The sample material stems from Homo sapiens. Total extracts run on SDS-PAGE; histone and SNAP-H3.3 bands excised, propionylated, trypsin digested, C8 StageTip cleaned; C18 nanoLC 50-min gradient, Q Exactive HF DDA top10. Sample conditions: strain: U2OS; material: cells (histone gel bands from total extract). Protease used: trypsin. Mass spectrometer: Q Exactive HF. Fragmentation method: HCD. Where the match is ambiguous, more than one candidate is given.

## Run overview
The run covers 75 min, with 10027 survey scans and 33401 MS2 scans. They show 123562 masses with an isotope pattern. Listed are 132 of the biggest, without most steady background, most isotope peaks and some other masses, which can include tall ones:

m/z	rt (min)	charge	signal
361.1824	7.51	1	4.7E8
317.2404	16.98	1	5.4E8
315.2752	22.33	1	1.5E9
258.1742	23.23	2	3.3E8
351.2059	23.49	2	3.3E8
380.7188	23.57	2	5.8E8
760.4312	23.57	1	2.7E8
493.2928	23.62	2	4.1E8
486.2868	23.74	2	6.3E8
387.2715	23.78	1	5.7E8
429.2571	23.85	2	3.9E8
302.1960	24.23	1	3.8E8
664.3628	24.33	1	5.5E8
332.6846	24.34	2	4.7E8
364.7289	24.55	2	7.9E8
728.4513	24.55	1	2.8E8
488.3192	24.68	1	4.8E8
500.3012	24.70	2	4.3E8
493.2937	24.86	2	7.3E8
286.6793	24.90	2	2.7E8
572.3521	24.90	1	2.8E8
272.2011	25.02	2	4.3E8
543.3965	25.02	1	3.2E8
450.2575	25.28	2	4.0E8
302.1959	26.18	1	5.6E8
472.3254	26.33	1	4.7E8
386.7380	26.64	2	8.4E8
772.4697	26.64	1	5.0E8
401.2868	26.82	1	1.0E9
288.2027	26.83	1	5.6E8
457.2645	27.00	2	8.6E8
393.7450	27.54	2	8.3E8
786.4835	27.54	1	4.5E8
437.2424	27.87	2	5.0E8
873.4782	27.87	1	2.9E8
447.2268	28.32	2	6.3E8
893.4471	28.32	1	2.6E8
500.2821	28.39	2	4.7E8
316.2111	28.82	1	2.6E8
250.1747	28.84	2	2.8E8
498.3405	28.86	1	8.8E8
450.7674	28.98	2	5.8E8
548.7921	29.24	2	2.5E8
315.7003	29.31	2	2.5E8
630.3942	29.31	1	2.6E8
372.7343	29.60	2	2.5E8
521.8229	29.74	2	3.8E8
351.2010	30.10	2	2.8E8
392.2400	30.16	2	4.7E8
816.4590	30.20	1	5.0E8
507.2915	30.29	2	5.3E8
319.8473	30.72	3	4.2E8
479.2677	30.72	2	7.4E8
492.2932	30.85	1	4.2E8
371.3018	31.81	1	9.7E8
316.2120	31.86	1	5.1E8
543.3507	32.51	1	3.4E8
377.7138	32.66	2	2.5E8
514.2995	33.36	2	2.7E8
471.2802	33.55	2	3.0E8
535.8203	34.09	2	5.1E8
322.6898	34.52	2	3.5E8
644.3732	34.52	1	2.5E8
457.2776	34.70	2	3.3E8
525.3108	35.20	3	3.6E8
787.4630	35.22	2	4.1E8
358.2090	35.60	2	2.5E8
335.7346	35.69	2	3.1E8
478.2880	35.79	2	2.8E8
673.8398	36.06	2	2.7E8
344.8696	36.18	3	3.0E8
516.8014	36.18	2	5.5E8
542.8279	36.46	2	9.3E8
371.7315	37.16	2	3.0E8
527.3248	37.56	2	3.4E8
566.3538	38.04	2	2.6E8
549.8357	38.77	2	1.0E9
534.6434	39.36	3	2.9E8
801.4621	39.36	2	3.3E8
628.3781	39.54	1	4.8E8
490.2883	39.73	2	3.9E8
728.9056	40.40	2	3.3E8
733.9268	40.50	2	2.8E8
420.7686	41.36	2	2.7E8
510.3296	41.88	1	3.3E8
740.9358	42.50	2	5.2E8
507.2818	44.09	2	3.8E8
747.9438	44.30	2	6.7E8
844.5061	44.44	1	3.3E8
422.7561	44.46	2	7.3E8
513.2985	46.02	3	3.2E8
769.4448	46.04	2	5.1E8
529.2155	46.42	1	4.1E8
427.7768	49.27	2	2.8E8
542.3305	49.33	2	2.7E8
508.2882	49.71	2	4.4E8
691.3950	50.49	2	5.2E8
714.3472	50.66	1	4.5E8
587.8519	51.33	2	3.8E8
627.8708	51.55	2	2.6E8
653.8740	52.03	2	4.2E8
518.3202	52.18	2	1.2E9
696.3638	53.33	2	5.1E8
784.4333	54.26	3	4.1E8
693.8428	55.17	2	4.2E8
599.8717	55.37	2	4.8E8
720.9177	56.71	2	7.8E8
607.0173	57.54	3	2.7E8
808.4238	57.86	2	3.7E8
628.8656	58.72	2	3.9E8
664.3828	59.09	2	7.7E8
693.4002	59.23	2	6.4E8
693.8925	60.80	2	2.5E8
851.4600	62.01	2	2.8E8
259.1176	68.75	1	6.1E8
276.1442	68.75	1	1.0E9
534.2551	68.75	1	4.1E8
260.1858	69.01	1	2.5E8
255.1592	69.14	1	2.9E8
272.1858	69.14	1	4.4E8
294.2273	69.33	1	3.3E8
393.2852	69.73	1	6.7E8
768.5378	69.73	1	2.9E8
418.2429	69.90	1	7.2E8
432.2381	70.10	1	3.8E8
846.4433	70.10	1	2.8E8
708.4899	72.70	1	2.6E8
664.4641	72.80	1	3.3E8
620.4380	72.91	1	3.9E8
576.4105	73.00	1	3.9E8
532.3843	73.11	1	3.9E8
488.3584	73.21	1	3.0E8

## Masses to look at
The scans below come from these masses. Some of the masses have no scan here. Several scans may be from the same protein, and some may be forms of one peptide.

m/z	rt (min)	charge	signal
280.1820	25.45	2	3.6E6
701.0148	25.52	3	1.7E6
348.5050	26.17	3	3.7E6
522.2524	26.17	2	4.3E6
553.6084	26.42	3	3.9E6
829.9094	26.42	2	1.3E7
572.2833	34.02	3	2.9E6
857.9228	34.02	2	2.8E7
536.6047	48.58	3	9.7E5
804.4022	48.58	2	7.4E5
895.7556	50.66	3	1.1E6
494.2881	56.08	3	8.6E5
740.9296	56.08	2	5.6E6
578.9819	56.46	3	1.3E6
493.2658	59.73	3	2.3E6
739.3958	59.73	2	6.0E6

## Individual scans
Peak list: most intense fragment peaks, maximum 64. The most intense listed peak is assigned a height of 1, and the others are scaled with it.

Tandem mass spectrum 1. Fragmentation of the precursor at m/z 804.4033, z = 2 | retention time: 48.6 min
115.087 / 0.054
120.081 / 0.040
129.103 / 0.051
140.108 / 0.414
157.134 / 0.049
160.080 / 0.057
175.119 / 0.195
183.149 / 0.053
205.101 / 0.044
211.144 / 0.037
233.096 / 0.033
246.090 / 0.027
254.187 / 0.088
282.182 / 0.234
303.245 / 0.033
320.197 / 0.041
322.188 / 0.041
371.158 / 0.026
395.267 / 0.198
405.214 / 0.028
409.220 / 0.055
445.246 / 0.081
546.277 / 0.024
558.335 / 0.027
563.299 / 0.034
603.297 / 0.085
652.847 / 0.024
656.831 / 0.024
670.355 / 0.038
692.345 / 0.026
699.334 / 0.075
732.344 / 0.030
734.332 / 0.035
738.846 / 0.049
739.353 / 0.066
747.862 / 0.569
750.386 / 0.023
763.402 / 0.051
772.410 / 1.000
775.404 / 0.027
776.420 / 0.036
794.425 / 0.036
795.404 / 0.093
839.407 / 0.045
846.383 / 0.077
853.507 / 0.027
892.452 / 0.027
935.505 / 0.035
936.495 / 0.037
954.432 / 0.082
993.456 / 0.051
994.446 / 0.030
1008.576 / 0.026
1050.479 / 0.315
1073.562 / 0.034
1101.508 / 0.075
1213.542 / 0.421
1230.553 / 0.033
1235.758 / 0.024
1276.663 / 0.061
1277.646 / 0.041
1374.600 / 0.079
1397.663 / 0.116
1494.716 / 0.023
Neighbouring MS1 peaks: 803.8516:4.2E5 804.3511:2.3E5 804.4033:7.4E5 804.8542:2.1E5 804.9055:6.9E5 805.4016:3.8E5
Explained peaks: 120.081: immonium F; 175.119: y_1; 183.149: a_2; 211.144: b_2; 254.187: int PK(prop)-CO; 282.182: int PK(prop); 322.188: y_2; 395.267: b_3; 405.214: int K(prop)YG; 409.220: y_3; 445.246: int PK(prop)Y; 546.277: y_4; 558.335: b_4; 603.297: y_5; 699.334: y_11²⁺; 732.344: y_6; 739.353: y_12-NH3²⁺; 747.862: y_12²⁺; 795.404: precursor-H2O²⁺; 846.383: y_7; 993.456: y_8; 1050.479: y_9; 1213.542: y_10; 1397.663: y_11; 1494.716: y_12
Peptide candidates:
* IPK(prop)YGFNEGHSFR (probable, 90%)

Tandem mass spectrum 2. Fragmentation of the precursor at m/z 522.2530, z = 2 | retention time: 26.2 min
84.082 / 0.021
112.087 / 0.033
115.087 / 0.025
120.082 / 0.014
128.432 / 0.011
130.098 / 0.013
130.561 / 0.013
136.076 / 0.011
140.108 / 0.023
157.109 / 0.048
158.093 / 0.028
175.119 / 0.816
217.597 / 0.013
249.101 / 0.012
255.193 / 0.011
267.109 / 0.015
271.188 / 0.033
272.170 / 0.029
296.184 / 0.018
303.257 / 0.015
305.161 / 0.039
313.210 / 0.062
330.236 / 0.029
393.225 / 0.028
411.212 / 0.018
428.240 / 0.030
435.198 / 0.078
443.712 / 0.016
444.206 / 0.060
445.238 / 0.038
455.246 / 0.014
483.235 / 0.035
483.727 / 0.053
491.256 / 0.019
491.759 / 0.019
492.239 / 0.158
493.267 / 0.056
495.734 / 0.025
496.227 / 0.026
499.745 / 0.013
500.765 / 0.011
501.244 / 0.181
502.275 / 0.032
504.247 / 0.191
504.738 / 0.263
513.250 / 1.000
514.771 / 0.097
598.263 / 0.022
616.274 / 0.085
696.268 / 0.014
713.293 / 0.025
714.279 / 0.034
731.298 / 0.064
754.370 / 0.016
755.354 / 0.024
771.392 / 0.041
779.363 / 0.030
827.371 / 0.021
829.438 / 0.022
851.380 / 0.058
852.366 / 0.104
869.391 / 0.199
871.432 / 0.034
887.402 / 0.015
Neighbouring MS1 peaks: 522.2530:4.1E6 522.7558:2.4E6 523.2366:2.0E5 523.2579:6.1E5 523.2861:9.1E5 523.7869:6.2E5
Explained peaks: 112.087: immonium R-NH3; 136.076: immonium Y; 157.109: y_1-H2O; 158.093: y_1-NH3; 175.119: y_1; 296.184: b_2-NH3; 313.210: b_2; 411.212: b_3-NH3; 428.240: b_3; 435.198: b_6²⁺; 444.206: y_6²⁺; 513.250: precursor-H2O²⁺; 598.263: y_4-H2O; 616.274: y_4; 713.293: y_5-H2O; 714.279: y_5-NH3; 731.298: y_5; 754.370: b_5; 851.380: b_6-H2O; 852.366: b_6-NH3; 869.391: b_6; 887.402: y_6
Peptide candidates:
* RRDYYDR (secure, 98%)

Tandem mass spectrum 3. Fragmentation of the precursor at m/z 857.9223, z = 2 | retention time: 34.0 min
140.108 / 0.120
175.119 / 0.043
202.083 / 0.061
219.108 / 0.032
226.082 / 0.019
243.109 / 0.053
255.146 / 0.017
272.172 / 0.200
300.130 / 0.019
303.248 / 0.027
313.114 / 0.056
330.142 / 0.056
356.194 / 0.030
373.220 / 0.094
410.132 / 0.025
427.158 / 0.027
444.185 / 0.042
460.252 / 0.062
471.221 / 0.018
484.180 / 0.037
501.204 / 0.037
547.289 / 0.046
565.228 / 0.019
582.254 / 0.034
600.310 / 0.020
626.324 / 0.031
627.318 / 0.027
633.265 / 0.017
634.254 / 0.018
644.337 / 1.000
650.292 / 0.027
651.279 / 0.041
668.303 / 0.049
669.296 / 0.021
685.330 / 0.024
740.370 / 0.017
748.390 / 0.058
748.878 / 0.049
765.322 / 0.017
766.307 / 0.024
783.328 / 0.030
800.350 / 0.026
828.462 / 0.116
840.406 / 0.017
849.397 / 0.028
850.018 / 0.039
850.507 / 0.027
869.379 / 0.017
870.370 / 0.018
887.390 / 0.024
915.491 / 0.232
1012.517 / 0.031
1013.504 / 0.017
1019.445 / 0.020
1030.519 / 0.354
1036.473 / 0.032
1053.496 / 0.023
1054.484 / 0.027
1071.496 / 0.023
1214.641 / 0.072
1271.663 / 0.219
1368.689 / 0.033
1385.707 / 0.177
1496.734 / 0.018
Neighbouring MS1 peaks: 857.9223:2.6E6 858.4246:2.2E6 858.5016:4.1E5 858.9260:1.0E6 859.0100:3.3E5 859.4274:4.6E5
Explained peaks: 175.119: y_1; 202.083: b_2; 243.109: int NQ; 255.146: y_2-NH3; 272.172: y_2; 300.130: int QNG; 313.114: b_3-NH3; 330.142: b_3; 356.194: y_3-NH3; 373.220: y_3; 427.158: b_4-NH3; 444.185: b_4; 460.252: y_4; 471.221: int NGK(prop)D; 484.180: b_5-NH3; 501.204: b_5; 547.289: y_5; 626.324: y_6-H2O; 644.337: y_6; 668.303: b_6-NH3; 685.330: b_6; 748.878: y_13-NH3²⁺; 783.328: b_7-NH3; 800.350: b_7; 828.462: y_7; 869.379: b_8-H2O; 887.390: b_8; 915.491: y_8; 1012.517: y_9-H2O; 1030.519: y_9; 1053.496: b_9-H2O; 1054.484: b_9-NH3; 1214.641: y_10; 1271.663: y_11; 1368.689: y_12-NH3; 1385.707: y_12; 1496.734: y_13-NH3
Peptide candidates:
* SNQNGK(prop)DSK(prop)PSSTPR (probable, 90%)

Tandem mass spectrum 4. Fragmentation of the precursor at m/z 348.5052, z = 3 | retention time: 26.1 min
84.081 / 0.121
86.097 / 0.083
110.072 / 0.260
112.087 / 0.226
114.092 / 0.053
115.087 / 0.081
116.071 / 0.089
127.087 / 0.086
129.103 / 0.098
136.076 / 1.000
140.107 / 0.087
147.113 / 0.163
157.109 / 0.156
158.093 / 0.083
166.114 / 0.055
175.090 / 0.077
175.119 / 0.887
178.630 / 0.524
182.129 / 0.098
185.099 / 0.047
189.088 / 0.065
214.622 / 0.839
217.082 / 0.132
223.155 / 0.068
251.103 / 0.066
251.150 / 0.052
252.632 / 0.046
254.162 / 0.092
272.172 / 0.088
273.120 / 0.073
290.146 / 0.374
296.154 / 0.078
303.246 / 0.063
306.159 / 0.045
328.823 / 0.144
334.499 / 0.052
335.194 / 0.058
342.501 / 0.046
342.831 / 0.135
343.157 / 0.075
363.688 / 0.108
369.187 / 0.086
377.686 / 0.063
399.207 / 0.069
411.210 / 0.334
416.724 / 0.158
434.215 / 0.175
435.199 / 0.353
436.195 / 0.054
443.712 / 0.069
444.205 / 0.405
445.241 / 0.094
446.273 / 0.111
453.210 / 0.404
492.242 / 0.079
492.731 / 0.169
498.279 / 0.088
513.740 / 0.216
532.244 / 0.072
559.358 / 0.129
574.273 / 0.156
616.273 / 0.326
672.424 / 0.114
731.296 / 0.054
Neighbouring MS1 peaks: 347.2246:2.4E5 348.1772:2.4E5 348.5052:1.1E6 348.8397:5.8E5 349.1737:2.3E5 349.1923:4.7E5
Same neutral mass as scan 2, in a different charge state and at about the same time. Shared peaks include that scan's b_6²⁺, y_1, y_4, y_5 and y_6²⁺.
Explained peaks: 112.087: immonium R-NH3; 136.076: immonium Y; 157.109: b_2²⁺; 158.093: y_1-NH3; 175.119: y_1; 214.622: b_3²⁺; 273.120: y_2-NH3; 290.146: y_2; 296.154: b_4²⁺; 342.501: precursor-H2O³⁺; 342.831: precursor-NH3³⁺; 377.686: b_5²⁺; 411.210: b_3-NH3; 435.199: b_6²⁺; 444.205: y_6²⁺; 453.210: y_3; 574.273: b_4-NH3; 616.273: y_4; 731.296: y_5
Peptide candidates:
* RRDYYDR (secure, 99%)

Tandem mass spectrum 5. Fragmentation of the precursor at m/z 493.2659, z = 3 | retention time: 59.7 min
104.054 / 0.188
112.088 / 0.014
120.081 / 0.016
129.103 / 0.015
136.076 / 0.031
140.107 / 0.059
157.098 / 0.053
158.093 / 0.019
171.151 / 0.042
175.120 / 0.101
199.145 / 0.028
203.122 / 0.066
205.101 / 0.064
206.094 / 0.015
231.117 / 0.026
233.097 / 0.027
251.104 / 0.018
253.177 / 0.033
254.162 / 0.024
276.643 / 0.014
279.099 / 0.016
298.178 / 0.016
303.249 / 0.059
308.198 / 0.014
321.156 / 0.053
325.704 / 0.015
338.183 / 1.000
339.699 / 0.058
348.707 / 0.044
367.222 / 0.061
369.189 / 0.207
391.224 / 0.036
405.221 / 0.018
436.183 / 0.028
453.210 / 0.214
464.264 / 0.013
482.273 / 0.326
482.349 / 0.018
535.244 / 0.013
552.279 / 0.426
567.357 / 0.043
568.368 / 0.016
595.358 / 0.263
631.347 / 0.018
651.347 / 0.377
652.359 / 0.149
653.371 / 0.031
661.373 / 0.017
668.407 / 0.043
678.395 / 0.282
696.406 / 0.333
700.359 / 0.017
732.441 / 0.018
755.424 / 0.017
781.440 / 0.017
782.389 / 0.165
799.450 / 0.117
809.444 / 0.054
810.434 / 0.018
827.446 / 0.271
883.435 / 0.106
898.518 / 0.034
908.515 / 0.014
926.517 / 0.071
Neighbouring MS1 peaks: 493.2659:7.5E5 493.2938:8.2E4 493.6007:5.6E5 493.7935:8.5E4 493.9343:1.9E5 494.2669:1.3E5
Explained peaks: 104.054: immonium M; 112.088: immonium R-NH3; 136.076: immonium Y; 158.093: y_1-NH3; 171.151: int VV-CO; 175.120: y_1; 199.145: int VV; 203.122: int MV-CO; 205.101: int TM-CO; 231.117: int MV; 233.097: int TM; 251.104: int DY-CO; 254.162: b_2; 276.643: y_4²⁺; 279.099: int DY; 321.156: y_2-NH3; 338.183: y_2; 339.699: b_6-H2O²⁺; 348.707: b_6²⁺; 369.189: b_3; 405.221: b_7-H2O²⁺; 436.183: y_3-NH3; 453.210: y_3; 464.264: b_4-H2O; 482.273: b_4; 552.279: y_4; 595.358: b_5; 651.347: y_5; 668.407: a_6; 678.395: b_6-H2O; 696.406: b_6; 782.389: y_6; 799.450: a_7; 809.444: b_7-H2O; 827.446: b_7; 883.435: y_7; 898.518: a_8; 926.517: b_8
Peptide candidates:
* RPDLLTMVVDYR (secure, 99%)

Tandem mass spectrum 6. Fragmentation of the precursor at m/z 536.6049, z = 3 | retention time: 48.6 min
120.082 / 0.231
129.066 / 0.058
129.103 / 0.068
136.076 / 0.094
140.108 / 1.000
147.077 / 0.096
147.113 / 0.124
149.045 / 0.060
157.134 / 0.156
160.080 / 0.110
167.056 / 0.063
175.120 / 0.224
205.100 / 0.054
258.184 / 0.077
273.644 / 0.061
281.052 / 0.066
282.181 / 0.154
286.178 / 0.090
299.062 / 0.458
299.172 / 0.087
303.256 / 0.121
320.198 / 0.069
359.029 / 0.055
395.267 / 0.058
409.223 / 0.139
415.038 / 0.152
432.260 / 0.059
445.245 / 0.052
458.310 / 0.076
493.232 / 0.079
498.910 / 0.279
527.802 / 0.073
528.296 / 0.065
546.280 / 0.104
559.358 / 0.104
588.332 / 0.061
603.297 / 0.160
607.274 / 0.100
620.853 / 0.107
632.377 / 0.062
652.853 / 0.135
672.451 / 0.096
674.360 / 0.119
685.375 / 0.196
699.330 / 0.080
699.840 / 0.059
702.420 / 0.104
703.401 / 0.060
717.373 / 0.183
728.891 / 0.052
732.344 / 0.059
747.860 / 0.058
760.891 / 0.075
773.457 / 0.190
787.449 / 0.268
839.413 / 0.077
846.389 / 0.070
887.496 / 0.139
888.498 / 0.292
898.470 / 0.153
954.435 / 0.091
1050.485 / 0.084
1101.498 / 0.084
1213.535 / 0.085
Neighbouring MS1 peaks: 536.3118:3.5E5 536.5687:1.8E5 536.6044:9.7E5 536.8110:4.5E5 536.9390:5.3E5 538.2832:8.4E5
The same neutral mass as scan 1, at another charge and at about the same time. Shared peaks include scan 1's y_4, y_5, y_6, y_7, y_9, y_10, y_11²⁺ and y_12²⁺.
Explained peaks: 120.082: immonium F; 136.076: immonium Y; 175.120: y_1; 273.644: y_4²⁺; 299.172: b_5-H2O²⁺; 395.267: b_3; 409.223: y_3; 445.245: int PK(prop)Y; 498.910: y_12³⁺; 546.280: y_4; 603.297: y_5; 607.274: y_10²⁺; 699.330: y_11²⁺; 732.344: y_6; 747.860: y_12²⁺; 846.389: y_7; 1050.485: y_9; 1213.535: y_10
Peptide candidates:
* IPK(prop)YGFNEGHSFR (probable, 90%)

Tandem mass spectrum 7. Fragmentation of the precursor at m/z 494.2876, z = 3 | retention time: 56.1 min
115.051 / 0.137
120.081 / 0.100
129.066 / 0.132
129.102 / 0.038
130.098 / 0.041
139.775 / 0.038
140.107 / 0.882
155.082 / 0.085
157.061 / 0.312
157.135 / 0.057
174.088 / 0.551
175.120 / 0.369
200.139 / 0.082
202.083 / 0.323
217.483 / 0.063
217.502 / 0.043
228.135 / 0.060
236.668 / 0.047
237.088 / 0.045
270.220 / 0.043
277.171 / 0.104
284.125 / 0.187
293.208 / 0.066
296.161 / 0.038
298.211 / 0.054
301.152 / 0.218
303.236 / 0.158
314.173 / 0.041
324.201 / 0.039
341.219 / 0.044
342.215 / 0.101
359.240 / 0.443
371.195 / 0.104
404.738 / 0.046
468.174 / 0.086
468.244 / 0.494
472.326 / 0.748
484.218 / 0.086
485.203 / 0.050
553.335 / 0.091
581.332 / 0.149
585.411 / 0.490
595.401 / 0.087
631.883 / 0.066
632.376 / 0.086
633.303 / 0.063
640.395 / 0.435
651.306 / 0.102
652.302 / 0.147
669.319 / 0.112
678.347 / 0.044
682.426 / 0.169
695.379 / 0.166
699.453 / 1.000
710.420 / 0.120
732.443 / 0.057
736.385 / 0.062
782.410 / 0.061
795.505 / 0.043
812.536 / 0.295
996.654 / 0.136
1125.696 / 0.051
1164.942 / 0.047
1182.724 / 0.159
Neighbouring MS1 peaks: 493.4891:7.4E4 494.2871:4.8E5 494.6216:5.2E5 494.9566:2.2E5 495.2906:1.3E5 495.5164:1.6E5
Explained peaks: 155.082: int PG; 174.088: a_2; 175.120: y_1; 200.139: int IN-CO; 202.083: b_2; 228.135: int IN; 236.668: y_3²⁺; 270.220: int K(prop)I-CO; 284.125: int PGE; 293.208: y_4²⁺; 296.161: int EK(prop)-H2O; 298.211: int K(prop)I; 314.173: int EK(prop); 341.219: int INL; 342.215: y_2-NH3; 359.240: y_2; 371.195: int GEK(prop); 468.174: b_5-NH3; 468.244: int PGEK(prop); 472.326: y_3; 485.203: b_5; 581.332: int PGEK(prop)I; 585.411: y_4; 631.883: y_10-NH3²⁺; 640.395: y_10²⁺; 651.306: b_6-H2O; 652.302: b_6-NH3; 669.319: b_6; 682.426: y_5-NH3; 695.379: int PGEK(prop)IN; 699.453: y_5; 782.410: b_7; 795.505: y_6-NH3; 812.536: y_6; 996.654: y_7; 1125.696: y_8; 1182.724: y_9
Peptide candidates:
* NSPGEK(prop)INLLK(prop)R (probable, 90%)

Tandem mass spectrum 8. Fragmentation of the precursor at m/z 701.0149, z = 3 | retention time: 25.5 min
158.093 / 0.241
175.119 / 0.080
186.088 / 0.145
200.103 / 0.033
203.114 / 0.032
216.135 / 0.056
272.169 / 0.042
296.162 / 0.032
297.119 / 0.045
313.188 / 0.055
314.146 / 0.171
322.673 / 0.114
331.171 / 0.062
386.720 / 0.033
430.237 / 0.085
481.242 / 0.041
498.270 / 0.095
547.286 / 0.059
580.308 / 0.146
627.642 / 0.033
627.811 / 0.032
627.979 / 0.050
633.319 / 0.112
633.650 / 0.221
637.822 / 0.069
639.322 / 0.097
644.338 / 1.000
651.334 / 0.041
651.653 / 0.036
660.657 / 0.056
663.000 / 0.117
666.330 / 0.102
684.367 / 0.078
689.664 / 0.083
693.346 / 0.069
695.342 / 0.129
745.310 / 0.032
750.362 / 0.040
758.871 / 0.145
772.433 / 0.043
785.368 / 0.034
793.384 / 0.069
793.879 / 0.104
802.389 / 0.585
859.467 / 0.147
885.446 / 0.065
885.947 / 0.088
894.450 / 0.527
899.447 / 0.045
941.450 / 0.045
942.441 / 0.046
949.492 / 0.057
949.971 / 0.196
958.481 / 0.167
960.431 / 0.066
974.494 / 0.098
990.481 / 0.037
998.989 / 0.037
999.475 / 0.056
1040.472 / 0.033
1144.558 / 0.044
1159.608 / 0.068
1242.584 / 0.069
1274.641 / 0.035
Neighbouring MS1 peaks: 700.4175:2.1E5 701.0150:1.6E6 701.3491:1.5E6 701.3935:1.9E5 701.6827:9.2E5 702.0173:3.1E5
Relative to scan 3, the neutral mass is about 386.19 Da heavier. Shared peaks include that scan's y_1, y_2, y_5 and y_6.
Explained peaks: 158.093: a_2; 175.119: y_1; 186.088: b_2; 200.103: int AQ; 216.135: int SK; 272.169: y_2; 297.119: b_3-NH3; 313.188: int SKP; 314.146: b_3; 322.673: y_6²⁺; 386.720: y_7²⁺; 430.237: y_8²⁺; 547.286: y_5; 580.308: y_11²⁺; 639.322: y_17³⁺; 644.338: y_6; 663.000: y_18³⁺; 695.342: precursor-NH3³⁺; 772.433: y_7; 793.384: y_15-NH3²⁺; 793.879: y_15-NH3²⁺ iso1; 859.467: y_8; 885.446: y_16-H2O²⁺; 885.947: y_16-NH3²⁺; 894.450: y_16²⁺; 942.441: b_8; 949.971: y_17-NH3²⁺; 958.481: y_17²⁺; 974.494: y_9; 1159.608: y_11; 1242.584: b_11
Peptide candidates:
* NAQK(cam)SNQNGKDSKPSSTPR (uncertain, 60%)
* NAQKSNQNGK(cam)DSKPSSTPR (outside chance, 10%)
* something unlisted (outside chance, 30%)
Same sequence; the site is what is uncertain.

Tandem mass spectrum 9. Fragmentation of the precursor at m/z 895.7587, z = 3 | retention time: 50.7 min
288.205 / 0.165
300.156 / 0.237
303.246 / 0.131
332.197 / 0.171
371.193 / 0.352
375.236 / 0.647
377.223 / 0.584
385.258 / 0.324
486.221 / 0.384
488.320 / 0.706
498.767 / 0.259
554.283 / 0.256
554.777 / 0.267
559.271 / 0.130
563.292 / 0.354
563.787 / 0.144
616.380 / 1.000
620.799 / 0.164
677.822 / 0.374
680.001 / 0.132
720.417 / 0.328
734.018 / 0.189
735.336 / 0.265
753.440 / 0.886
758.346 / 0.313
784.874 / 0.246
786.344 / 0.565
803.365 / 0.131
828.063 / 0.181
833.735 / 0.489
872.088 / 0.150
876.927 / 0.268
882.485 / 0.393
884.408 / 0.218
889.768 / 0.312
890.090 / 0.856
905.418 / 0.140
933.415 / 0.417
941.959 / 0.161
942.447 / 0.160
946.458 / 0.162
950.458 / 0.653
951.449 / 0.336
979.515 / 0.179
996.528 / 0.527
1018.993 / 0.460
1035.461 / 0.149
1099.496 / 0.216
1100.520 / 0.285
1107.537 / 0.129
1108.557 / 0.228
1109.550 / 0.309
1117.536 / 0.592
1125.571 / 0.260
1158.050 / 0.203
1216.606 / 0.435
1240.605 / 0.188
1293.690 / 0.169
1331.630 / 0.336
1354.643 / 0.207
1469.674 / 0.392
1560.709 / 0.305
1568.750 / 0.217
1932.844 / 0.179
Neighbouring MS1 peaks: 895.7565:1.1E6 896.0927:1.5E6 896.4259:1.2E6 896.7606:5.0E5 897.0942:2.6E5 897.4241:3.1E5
Explained peaks: 288.205: y_2; 300.156: int DK(prop); 332.197: int FK(prop); 371.193: b_3; 375.236: y_3; 377.223: y_6²⁺; 486.221: b_4; 488.320: y_4; 498.767: y_8²⁺; 554.283: y_9-H2O²⁺; 554.777: y_9-NH3²⁺; 559.271: b_8²⁺; 563.292: y_9²⁺; 616.380: y_5; 620.799: y_10²⁺; 677.822: y_11²⁺; 735.336: y_12²⁺; 753.440: y_6; 758.346: a_6; 784.874: y_13²⁺; 786.344: b_6; 833.735: y_19³⁺; 872.088: y_20³⁺; 876.927: y_14²⁺; 882.485: y_7; 889.768: precursor-H2O³⁺; 890.090: precursor-NH3³⁺; 905.418: a_7; 933.415: b_7; 941.959: y_15-NH3²⁺; 950.458: y_15²⁺; 979.515: y_8-NH3; 996.528: y_8; 1018.993: y_16²⁺; 1035.461: b_16²⁺; 1099.496: b_17²⁺; 1100.520: y_17²⁺; 1108.557: y_9-NH3; 1117.536: b_8; 1125.571: y_9; 1158.050: y_18²⁺; 1216.606: b_9; 1240.605: y_10; 1331.630: b_10; 1354.643: y_11; 1469.674: y_12; 1560.709: b_12; 1568.750: y_13; 1932.844: b_15
Peptide candidates:
* ADK(prop)DYHFK(prop)VDNDENEHQLSLR (probable, 90%)

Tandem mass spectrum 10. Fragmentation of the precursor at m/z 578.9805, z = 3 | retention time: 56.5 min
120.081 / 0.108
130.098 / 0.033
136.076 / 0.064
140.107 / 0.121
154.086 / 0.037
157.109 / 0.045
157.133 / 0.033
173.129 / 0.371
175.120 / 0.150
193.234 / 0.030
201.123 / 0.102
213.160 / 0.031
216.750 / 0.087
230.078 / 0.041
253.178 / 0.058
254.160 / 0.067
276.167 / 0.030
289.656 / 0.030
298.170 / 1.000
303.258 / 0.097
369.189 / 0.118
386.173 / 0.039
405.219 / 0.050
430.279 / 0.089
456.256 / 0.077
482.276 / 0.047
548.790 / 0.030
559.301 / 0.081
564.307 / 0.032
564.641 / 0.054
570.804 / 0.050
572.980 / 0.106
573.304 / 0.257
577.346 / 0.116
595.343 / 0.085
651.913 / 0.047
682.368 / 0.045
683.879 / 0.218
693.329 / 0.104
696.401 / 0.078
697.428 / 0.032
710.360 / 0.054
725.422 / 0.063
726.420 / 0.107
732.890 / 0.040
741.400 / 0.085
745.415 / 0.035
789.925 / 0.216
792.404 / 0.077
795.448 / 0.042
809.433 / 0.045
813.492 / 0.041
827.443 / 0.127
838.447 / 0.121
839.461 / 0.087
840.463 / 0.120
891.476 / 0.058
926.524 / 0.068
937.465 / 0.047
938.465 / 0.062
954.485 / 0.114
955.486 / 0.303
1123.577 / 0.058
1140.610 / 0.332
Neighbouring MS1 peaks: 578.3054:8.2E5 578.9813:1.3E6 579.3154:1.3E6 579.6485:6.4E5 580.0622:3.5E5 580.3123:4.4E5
Relative to scan 5, this peptide measures about 257.14 Da heavier. The peaks in common include scan 5's b_2, b_3, b_4, b_6, b_7, b_8 and y_1. Moved by the same mass, divided by the ion's charge: that scan's y_3 to 710.360 (y_5 here), y_4 to 809.433 (y_6 here), y_4²⁺ to 405.219 (y_6²⁺ here).
Explained peaks: 136.076: immonium Y; 157.109: y_1-H2O; 175.120: y_1; 254.160: b_2; 276.167: y_2; 289.656: y_4-NH3²⁺; 298.170: y_4²⁺; 369.189: b_3; 405.219: y_6²⁺; 456.256: y_11³⁺; 482.276: b_4; 570.804: b_10²⁺; 572.980: precursor-H2O³⁺; 573.304: precursor-NH3³⁺; 577.346: b_5-H2O; 683.879: y_11²⁺; 693.329: y_5-NH3; 696.401: b_6; 710.360: y_5; 732.890: y_12-NH3²⁺; 741.400: y_12²⁺; 789.925: y_13²⁺; 792.404: y_6-NH3; 809.433: y_6; 827.443: b_7; 891.476: y_7-NH3; 926.524: b_8; 1123.577: b_10-NH3; 1140.610: b_10
Peptide candidates:
* RPDLLTMVVDYRTR (secure, 99%)

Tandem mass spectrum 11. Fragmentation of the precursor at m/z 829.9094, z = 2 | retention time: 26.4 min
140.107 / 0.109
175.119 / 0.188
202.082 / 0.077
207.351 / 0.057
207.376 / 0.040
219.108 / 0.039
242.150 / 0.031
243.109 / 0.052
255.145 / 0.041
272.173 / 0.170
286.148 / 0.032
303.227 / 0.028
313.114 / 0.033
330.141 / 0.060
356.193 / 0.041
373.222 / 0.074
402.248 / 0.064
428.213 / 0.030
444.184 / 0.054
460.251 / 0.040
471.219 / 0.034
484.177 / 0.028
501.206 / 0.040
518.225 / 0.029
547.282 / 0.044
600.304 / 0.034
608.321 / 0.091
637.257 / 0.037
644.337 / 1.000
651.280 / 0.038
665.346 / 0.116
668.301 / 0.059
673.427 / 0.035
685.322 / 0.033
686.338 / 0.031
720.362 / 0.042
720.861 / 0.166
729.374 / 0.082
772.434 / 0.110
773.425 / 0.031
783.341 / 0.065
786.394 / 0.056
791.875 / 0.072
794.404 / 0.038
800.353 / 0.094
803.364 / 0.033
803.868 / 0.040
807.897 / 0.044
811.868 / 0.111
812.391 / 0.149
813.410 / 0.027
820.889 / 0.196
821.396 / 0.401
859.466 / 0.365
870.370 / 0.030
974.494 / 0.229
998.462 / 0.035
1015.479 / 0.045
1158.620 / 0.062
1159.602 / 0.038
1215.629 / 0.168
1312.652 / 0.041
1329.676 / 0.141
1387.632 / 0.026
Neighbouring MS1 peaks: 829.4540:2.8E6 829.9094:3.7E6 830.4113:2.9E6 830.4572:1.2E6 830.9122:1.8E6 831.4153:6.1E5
Relative to scan 3, the neutral mass is about 56.03 Da lighter. Recurring here: scan 3's b_6, b_7, y_1, y_2, y_3, y_4, y_5 and y_6. Moved by the same mass: scan 3's y_7 to 772.434, y_8 to 859.466, y_9 to 974.494, y_10 to 1158.620, y_11 to 1215.629.
Explained peaks: 175.119: y_1; 202.082: b_2; 242.150: int GK(prop); 243.109: int NQ; 255.145: y_2-NH3; 272.173: y_2; 313.114: b_3-NH3; 330.141: b_3; 356.193: y_3-NH3; 373.222: y_3; 428.213: int DSKP; 444.184: b_4; 460.251: y_4; 471.219: int NGK(prop)D; 484.177: b_5-NH3; 501.206: b_5; 547.282: y_5; 608.321: y_11²⁺; 644.337: y_6; 665.346: y_12²⁺; 668.301: b_6-NH3; 685.322: b_6; 720.362: y_13-H2O²⁺; 720.861: y_13-NH3²⁺; 729.374: y_13²⁺; 772.434: y_7; 786.394: y_14²⁺; 800.353: b_7; 821.396: precursor-NH3²⁺; 859.466: y_8; 870.370: b_8-NH3; 974.494: y_9; 998.462: b_9-NH3; 1015.479: b_9; 1158.620: y_10; 1215.629: y_11; 1312.652: y_12-NH3; 1329.676: y_12; 1387.632: b_13
Peptide candidates:
* SNQNGK(prop)DSKPSSTPR (probable, 90%)

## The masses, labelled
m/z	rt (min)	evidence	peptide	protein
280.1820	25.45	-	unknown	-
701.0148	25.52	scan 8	NAQK(cam)SNQNGKDSKPSSTPR (uncertain)	NPM1, if the peptide is right
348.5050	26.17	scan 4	RRDYYDR	TRA2B
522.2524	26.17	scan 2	RRDYYDR	TRA2B
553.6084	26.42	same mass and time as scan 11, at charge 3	SNQNGK(prop)DSKPSSTPR	NPM1
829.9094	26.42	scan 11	SNQNGK(prop)DSKPSSTPR	NPM1
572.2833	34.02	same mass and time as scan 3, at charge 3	SNQNGK(prop)DSK(prop)PSSTPR	NPM1
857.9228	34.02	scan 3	SNQNGK(prop)DSK(prop)PSSTPR	NPM1
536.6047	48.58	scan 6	IPK(prop)YGFNEGHSFR	MRPL15
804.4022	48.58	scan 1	IPK(prop)YGFNEGHSFR	MRPL15
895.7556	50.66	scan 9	ADK(prop)DYHFK(prop)VDNDENEHQLSLR	NPM1
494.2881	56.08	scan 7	NSPGEK(prop)INLLK(prop)R	PRKRA
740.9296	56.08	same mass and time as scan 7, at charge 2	NSPGEK(prop)INLLK(prop)R	PRKRA
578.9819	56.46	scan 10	RPDLLTMVVDYRTR	PEA15
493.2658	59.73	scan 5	RPDLLTMVVDYR	PEA15
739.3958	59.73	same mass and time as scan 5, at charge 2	RPDLLTMVVDYR	PEA15

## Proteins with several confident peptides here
- Scans 3, 9 and 11: 2 peptides of Nucleophosmin (NPM1, P06748). These scans cover residues 25-45 and 207-221 of its 294 residues. Scan 8 may belong here too.
- Scans 5 and 10: 2 peptides of Astrocytic phosphoprotein PEA-15 (PEA15, Q15121). These scans cover residues 72-85 of its 130 residues.